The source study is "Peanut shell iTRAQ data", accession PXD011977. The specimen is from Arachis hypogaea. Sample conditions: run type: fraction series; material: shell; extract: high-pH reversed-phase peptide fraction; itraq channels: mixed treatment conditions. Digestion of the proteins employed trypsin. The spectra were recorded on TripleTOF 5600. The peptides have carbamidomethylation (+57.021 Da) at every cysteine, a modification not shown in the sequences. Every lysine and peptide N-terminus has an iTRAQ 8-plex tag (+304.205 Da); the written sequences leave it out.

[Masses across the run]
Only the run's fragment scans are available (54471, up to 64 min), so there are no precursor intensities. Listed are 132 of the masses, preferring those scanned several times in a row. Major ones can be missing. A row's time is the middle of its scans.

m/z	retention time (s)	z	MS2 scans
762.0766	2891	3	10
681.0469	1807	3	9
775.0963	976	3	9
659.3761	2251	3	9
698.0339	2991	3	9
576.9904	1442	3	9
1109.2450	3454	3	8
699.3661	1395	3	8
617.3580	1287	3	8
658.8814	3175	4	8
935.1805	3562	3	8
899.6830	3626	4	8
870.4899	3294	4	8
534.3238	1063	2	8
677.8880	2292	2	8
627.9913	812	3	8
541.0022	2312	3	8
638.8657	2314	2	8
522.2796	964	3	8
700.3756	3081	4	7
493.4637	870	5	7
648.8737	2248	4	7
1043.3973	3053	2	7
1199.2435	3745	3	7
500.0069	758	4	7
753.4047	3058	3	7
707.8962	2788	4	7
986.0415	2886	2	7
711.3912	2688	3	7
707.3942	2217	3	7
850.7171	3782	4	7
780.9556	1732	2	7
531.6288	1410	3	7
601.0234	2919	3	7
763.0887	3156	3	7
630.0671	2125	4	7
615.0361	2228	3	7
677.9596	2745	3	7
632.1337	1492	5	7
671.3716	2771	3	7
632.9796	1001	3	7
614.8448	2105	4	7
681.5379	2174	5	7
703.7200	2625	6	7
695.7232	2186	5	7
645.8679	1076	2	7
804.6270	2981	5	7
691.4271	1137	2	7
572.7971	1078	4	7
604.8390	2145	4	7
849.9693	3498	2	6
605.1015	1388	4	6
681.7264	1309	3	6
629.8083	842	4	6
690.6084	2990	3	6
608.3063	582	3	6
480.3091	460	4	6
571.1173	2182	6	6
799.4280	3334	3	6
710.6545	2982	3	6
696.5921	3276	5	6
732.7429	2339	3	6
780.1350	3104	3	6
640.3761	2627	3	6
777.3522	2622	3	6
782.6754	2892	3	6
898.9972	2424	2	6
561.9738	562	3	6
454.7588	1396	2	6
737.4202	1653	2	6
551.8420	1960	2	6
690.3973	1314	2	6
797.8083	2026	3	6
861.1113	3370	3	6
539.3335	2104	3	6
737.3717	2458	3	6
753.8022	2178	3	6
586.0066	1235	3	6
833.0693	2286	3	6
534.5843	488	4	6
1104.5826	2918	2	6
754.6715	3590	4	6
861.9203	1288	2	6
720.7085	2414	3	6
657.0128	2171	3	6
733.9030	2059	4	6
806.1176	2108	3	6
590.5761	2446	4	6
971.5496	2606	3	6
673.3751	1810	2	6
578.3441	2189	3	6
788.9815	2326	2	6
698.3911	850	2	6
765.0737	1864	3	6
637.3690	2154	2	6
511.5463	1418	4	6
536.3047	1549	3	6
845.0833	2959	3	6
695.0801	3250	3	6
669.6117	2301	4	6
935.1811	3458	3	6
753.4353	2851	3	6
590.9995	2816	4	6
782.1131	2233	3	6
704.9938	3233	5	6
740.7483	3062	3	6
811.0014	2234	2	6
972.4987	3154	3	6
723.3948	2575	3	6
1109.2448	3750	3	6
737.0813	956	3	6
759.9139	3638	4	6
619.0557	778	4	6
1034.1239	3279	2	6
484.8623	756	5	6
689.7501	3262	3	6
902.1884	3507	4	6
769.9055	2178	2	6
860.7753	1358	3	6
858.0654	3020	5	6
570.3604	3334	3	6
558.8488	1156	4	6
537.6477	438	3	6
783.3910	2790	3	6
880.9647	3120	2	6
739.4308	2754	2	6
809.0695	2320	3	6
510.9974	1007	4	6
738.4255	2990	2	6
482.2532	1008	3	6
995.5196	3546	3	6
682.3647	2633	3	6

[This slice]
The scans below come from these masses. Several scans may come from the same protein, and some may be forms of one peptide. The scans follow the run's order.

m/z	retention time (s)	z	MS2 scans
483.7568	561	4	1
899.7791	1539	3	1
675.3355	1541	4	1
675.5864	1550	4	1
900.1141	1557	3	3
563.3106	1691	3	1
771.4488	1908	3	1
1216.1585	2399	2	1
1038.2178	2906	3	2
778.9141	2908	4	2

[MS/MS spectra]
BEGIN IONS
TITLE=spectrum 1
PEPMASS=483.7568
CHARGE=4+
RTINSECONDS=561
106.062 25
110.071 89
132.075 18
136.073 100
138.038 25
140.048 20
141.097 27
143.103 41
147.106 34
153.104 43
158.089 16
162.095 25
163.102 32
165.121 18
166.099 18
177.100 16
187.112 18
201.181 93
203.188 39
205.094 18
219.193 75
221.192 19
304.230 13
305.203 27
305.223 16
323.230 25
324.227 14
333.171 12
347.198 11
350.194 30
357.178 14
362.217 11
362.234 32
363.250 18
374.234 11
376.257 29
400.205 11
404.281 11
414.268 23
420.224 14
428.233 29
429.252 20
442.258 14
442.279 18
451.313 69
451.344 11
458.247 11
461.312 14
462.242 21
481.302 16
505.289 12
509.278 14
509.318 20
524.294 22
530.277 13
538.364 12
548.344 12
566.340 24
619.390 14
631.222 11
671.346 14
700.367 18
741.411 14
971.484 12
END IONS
Interpretation: HQEVGFGGSYDK
Probability correct: 99%
From: 5'-3' exoribonuclease (Ahy_B06g081163, A0A444YKD9)
Assignments:
110.071	immonium H
136.073	immonium Y
350.194	b(3)++
357.178	internal QEV
400.205	y(4)-NH3++
414.268	a(1)+
428.233	b(5)++
442.279	b(1)+
451.313	y(1)+
530.277	b(7)++
548.344	y(2)-H2O+
566.340	y(2)+

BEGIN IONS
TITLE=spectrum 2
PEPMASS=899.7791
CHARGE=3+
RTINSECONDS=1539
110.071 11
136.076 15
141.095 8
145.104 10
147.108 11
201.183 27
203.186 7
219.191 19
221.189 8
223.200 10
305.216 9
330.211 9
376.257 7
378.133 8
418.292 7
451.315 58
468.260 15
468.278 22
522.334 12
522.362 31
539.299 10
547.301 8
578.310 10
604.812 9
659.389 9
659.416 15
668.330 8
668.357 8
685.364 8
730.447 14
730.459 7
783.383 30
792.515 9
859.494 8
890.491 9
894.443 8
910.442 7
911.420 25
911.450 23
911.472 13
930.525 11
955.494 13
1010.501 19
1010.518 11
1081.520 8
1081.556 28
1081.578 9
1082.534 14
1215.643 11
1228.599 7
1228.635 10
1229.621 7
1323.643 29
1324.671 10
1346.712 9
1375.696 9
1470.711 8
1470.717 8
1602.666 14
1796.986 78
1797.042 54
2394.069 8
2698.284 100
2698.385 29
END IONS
Interpretation: YAEDQVAFFNDYAEAHAK
Probability correct: 99%
From: L-ascorbate peroxidase (Ahy_A07g033732, A0A445CA13)
Assignments:
110.071	immonium H
136.076	immonium Y
305.216	tag ion
330.211	y(3)++
451.315	y(1)+
468.278	b(1)+
522.362	y(2)+
547.301	y(7)++
604.812	y(8)++
659.416	y(3)+
668.357	b(3)+
730.447	y(4)+
783.383	b(4)+
859.494	y(5)+
911.450	b(5)+
930.525	y(6)+
1010.518	b(6)+
1081.556	b(7)+
1228.599	b(8)+
1375.696	b(9)+

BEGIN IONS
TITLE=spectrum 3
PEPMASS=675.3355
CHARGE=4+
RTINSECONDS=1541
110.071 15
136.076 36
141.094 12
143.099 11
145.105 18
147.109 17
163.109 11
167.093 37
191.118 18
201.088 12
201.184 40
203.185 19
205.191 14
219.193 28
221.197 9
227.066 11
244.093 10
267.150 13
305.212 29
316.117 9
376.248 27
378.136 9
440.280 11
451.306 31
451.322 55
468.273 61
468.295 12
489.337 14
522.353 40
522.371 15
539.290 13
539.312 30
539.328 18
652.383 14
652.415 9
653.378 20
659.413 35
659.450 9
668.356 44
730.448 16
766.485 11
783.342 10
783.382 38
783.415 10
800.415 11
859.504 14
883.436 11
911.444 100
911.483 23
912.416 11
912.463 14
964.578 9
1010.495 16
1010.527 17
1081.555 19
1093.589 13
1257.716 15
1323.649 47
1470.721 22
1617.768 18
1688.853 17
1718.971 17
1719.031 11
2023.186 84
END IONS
Compared with scan 2, the neutral mass is about 1.00 Da heavier. The peaks in common include that scan's b(5)+, b(6)+, b(7)+, y(1)+, y(2)+, y(3)+, y(4)+ and y(5)+.
Interpretation: YAEDQVAFFN(+0.98)DYAEAHAK
Probability correct: 90%
From: L-ascorbate peroxidase (Ahy_A07g033732, A0A445CA13)
Assignments:
110.071	immonium H
136.076	immonium Y
201.088	internal AE
244.093	internal DQ
305.212	tag ion
440.280	a(1)+
451.322	y(1)+
468.273	b(1)+
522.353	y(2)+
539.312	b(2)+
659.413	y(3)+
668.356	b(3)+
730.448	y(4)+
783.382	b(4)+
859.504	y(5)+
911.444	b(5)+
1010.495	b(6)+
1081.555	b(7)+
1093.589	y(7)+
1323.649	y(9)+
1470.721	y(10)+
1617.768	y(11)+
1688.853	y(12)+

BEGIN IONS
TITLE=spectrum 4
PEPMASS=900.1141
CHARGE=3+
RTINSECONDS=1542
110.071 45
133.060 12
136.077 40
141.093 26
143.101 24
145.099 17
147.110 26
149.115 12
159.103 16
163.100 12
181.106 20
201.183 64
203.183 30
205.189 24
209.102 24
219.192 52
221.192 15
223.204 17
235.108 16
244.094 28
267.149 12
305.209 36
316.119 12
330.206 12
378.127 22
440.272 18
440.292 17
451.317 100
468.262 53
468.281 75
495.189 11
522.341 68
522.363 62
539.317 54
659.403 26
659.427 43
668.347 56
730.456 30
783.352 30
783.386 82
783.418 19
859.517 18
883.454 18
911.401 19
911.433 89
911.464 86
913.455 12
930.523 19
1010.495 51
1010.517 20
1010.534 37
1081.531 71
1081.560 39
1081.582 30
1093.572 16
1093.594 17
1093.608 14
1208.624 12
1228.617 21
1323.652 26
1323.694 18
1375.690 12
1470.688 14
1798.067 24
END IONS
Same neutral mass as scan 3, at another charge and at about the same time. The peaks in common include that scan's b(6)+, b(7)+, y(1)+, y(2)+, y(3)+, y(4)+, y(7)+ and y(9)+.
Interpretation: YAEDQVAFFN(+0.98)DYAEAHAK
Probability correct: 95%
From: L-ascorbate peroxidase (Ahy_A07g033732, A0A445CA13)
Assignments:
110.071	immonium H
136.077	immonium Y
209.102	internal AH
235.108	internal YA
244.094	internal DQ
330.206	y(3)++
378.127	internal FN(+0.98)D
440.272	a(1)+
451.317	y(1)+
468.281	b(1)+
522.363	y(2)+
539.317	b(2)+
659.403	y(3)+
668.347	b(3)+
730.456	y(4)+
783.386	b(4)+
883.454	a(5)+
911.433	b(5)+
930.523	y(6)+
1010.517	b(6)+
1081.560	b(7)+
1093.594	y(7)+
1208.624	y(8)+
1228.617	b(8)+
1323.652	y(9)+
1375.690	b(9)+
1470.688	y(10)+

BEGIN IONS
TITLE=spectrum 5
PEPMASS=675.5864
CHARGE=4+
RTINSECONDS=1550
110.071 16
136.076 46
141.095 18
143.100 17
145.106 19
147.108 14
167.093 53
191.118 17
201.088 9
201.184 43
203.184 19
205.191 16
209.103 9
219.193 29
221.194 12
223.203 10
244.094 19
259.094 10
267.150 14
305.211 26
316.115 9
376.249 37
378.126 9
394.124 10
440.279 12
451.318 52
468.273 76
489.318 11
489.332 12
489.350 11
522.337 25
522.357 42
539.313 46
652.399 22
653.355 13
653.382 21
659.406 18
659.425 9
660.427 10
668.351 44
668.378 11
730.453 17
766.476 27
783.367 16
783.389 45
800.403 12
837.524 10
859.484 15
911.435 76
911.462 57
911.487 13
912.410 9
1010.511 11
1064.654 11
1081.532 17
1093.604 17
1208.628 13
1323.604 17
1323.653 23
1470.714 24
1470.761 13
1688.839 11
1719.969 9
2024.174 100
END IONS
Interpretation: YAEDQVAFFN(+0.98)DYAEAHAK picked at isotope +1
Probability correct: 90%
From: L-ascorbate peroxidase (Ahy_A07g033732, A0A445CA13)
Assignments:
110.071	immonium H
136.076	immonium Y
201.088	internal AE
209.103	internal AH
244.094	internal DQ
305.211	tag ion
316.115	internal AED
394.124	internal N(+0.98)DY
440.279	a(1)+
451.318	y(1)+
468.273	b(1)+
522.357	y(2)+
539.313	b(2)+
659.406	y(3)+
668.351	b(3)+
730.453	y(4)+
783.389	b(4)+
800.403	y(11)-H2O++
859.484	y(5)+
911.435	b(5)+
1010.511	b(6)+
1081.532	b(7)+
1093.604	y(7)+
1208.628	y(8)+
1323.653	y(9)+
1470.714	y(10)+
1688.839	y(12)+

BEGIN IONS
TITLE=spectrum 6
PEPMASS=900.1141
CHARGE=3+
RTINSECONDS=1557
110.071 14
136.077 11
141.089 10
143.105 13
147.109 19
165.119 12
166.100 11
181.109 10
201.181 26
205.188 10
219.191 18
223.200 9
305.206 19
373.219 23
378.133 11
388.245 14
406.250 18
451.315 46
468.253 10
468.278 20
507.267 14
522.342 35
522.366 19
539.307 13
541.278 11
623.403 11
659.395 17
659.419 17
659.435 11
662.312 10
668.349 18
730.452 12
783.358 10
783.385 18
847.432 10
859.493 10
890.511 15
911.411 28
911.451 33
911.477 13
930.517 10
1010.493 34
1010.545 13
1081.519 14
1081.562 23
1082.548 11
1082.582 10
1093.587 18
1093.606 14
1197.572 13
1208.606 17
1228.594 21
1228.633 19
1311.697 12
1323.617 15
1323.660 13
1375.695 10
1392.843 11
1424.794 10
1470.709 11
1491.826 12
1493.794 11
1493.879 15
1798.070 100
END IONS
The same precursor as scan 4 and at about the same time. Recurring here: that scan's y(2)+, y(3)+, y(4)+, y(6)+, y(7)+, y(8)+, y(9)+ and y(10)+.
Interpretation: YAEDQVAFFN(+0.98)DYAEAHAK
Probability correct: 95%
From: L-ascorbate peroxidase (Ahy_A07g033732, A0A445CA13)
Assignments:
110.071	immonium H
136.077	immonium Y
451.315	y(1)+
468.278	b(1)+
522.366	y(2)+
539.307	b(2)+
659.419	y(3)+
668.349	b(3)+
730.452	y(4)+
783.385	b(4)+
859.493	y(5)+
911.451	b(5)+
930.517	y(6)+
1010.493	b(6)+
1081.562	b(7)+
1093.587	y(7)+
1208.606	y(8)+
1228.633	b(8)+
1323.660	y(9)+
1375.695	b(9)+
1470.709	y(10)+

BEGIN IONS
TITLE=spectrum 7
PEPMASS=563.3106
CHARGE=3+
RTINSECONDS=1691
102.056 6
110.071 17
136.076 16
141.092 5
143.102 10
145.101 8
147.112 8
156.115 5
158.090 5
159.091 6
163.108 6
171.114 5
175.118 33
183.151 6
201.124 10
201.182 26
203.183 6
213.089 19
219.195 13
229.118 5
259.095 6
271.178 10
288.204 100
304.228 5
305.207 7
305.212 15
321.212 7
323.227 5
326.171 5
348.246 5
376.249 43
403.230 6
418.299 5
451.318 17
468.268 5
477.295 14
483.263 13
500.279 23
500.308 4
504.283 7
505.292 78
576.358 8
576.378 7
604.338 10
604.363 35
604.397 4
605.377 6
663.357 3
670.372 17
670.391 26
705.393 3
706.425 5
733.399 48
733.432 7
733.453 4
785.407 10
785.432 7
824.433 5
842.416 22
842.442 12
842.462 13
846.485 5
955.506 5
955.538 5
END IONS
Interpretation: AEVEIGDGLPDIR
Probability correct: 99%
From: Methyltransferase (Ahy_A03g013859, A0A445DWC1)
Assignments:
102.056	immonium E
158.090	y(1)-NH3+
171.114	internal IG
175.118	y(1)+
201.124	internal EV-CO
213.089	internal PD
229.118	internal EV
271.178	y(2)-NH3+
288.204	y(2)+
305.212	tag ion
326.171	internal LPD
376.249	b(1)+
403.230	y(3)+
477.295	a(2)+
483.263	y(4)-NH3+
500.279	y(4)+
505.292	b(2)+
576.358	a(3)+
604.363	b(3)+
670.391	y(6)+
733.399	b(4)+
785.407	y(7)+
824.433	y(8)-H2O+
842.442	y(8)+
846.485	b(5)+
955.506	y(9)+

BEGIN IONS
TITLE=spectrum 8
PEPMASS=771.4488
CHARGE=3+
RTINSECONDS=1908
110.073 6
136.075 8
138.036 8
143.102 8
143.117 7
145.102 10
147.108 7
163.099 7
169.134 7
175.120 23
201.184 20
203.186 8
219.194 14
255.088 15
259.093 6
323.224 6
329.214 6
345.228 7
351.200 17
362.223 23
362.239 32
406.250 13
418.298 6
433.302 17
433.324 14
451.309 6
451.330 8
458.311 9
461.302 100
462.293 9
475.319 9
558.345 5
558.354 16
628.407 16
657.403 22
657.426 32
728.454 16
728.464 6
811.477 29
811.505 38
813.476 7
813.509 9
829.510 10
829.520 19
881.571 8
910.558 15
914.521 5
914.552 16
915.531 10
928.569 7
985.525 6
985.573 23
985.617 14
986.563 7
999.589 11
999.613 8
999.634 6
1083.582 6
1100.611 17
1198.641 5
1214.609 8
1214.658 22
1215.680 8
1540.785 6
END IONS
Interpretation: GVPVATVAVNN(+0.98)ATNAGLLAVR
Probability correct: 75%
Alternatives: GVPVATVAVNNATN(+0.98)AGLLAVR [15%]
From: phosphoribosylaminoimidazole carboxylase (Ahy_B09g097121, A0A444XNG7)
Assignments (best match):
175.120	y(1)+
345.228	y(3)+
362.239	b(1)+
433.302	a(2)+
458.311	y(4)+
461.302	b(2)+
558.354	b(3)+
628.407	y(6)+
657.426	b(4)+
728.464	b(5)+
811.505	b(6)-H2O+
813.509	y(8)+
829.510	b(6)+
910.558	b(7)-H2O+
914.552	y(9)+
928.569	b(7)+
985.573	y(10)+
999.613	b(8)+
1083.582	y(11)-NH3+
1100.611	y(11)+
1214.658	y(12)+

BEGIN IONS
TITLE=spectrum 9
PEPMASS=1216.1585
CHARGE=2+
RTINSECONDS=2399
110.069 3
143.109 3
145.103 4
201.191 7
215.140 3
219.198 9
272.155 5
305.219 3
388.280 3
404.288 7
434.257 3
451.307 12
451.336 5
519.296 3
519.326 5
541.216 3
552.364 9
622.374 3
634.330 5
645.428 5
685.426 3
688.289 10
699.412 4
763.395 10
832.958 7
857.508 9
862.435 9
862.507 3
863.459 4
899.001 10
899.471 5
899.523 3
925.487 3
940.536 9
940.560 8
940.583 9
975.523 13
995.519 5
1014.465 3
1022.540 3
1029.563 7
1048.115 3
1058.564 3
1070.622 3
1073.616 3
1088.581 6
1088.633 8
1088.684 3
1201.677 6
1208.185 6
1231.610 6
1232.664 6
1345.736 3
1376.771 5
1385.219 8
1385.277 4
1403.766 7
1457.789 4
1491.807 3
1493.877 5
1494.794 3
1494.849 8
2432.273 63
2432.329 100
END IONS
Interpretation: VN(+0.98)DEVLLLSDGNGTFTK
Probability correct: 98%
From: Glutaredoxin-dependent peroxiredoxin (Ahy_B03g062420, A0A444ZU75)
Assignments:
404.288	b(1)+
552.364	y(2)+
634.330	b(3)+
857.508	y(5)+
862.435	b(5)+
975.523	b(6)+
1070.622	b(7)-H2O+
1088.633	b(7)+
1201.677	b(8)+
1403.766	b(10)+

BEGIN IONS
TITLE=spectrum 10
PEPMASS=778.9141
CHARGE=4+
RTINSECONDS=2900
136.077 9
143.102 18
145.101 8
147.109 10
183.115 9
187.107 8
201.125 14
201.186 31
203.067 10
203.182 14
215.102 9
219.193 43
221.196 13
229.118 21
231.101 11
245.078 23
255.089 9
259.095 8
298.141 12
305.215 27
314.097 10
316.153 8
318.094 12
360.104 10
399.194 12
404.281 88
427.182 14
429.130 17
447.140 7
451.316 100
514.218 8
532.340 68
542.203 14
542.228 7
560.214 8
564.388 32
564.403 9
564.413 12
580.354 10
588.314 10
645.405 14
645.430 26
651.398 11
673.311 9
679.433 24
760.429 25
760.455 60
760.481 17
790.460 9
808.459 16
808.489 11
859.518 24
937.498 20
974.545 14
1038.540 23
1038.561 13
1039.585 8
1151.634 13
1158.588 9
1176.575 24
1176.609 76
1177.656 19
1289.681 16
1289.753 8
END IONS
Interpretation: VQIDVDSDLIDEDSLLTEEDLK
Probability correct: 99%
From: Anamorsin homolog (Ahy_A03g016483, A0A445E3L1)
Assignments:
187.107	internal DV-CO
201.125	internal SL
203.067	internal DS
215.102	internal DV
229.118	internal ID
245.078	internal DE
305.215	tag ion
318.094	internal DSD
360.104	internal DED
404.281	b(1)+
451.316	y(1)+
532.340	b(2)+
564.403	y(2)+
645.430	b(3)+
679.433	y(3)+
760.455	b(4)+
790.460	y(4)-H2O+
808.459	y(4)+
859.518	b(5)+
937.498	y(5)+
974.545	b(6)+
1038.561	y(6)+
1151.634	y(7)+
1158.588	b(8)-H2O+
1176.609	b(8)+
1289.681	b(9)+

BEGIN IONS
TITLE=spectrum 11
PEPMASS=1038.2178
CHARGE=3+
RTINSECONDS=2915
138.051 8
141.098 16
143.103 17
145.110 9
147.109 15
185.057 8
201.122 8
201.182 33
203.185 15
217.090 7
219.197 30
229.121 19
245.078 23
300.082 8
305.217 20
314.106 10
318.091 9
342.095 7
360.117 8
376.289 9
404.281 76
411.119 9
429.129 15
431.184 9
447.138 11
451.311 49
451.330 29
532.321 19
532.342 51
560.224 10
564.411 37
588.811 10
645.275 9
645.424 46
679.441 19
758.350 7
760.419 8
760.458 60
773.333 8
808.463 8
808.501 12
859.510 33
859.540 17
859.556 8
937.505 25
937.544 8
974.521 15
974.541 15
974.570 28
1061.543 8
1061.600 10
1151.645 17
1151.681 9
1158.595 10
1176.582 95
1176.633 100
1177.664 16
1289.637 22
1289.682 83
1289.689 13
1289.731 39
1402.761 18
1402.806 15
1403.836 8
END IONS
Same neutral mass as scan 10, at another charge and at about the same time. Recurring here: that scan's b(6)+, b(9)+, y(1)+, y(2)+, y(3)+, y(4)+, y(5)+ and y(7)+.
Interpretation: VQIDVDSDLIDEDSLLTEEDLK
Probability correct: 99%
From: Anamorsin homolog (Ahy_A03g016483, A0A445E3L1)
Assignments:
201.122	internal SL
245.078	internal DE
300.082	internal DSD-H2O
318.091	internal DSD
376.289	a(1)+
404.281	b(1)+
447.138	internal DEDS
451.311	y(1)+
532.342	b(2)+
564.411	y(2)+
645.424	b(3)+
679.441	y(3)+
760.458	b(4)+
808.463	y(4)+
859.510	b(5)+
937.505	y(5)+
974.541	b(6)+
1061.543	y(16)-NH3++
1151.645	y(7)+
1158.595	b(8)-H2O+
1176.582	b(8)+
1289.689	b(9)+
1402.761	b(10)+

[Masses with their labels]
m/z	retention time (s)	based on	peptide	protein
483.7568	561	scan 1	HQEVGFGGSYDK	5'-3' exoribonuclease (A0A444YKD9)
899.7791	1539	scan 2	YAEDQVAFFNDYAEAHAK	L-ascorbate peroxidase (A0A445CA13)
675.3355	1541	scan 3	YAEDQVAFFN(+0.98)DYAEAHAK	L-ascorbate peroxidase (A0A445CA13)
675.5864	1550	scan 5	YAEDQVAFFN(+0.98)DYAEAHAK picked at isotope +1	L-ascorbate peroxidase (A0A445CA13)
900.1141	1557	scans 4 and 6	YAEDQVAFFN(+0.98)DYAEAHAK	L-ascorbate peroxidase (A0A445CA13)
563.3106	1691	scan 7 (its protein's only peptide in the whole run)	AEVEIGDGLPDIR	Methyltransferase (A0A445DWC1) (rests on one peptide)
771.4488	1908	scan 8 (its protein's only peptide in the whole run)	GVPVATVAVNN(+0.98)ATNAGLLAVR (site uncertain)	phosphoribosylaminoimidazole carboxylase (A0A444XNG7) (rests on one peptide)
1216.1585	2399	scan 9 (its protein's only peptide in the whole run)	VN(+0.98)DEVLLLSDGNGTFTK	Glutaredoxin-dependent peroxiredoxin (A0A444ZU75) (rests on one peptide)
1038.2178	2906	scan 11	VQIDVDSDLIDEDSLLTEEDLK	Anamorsin homolog (A0A445E3L1)
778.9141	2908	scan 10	VQIDVDSDLIDEDSLLTEEDLK	Anamorsin homolog (A0A445E3L1)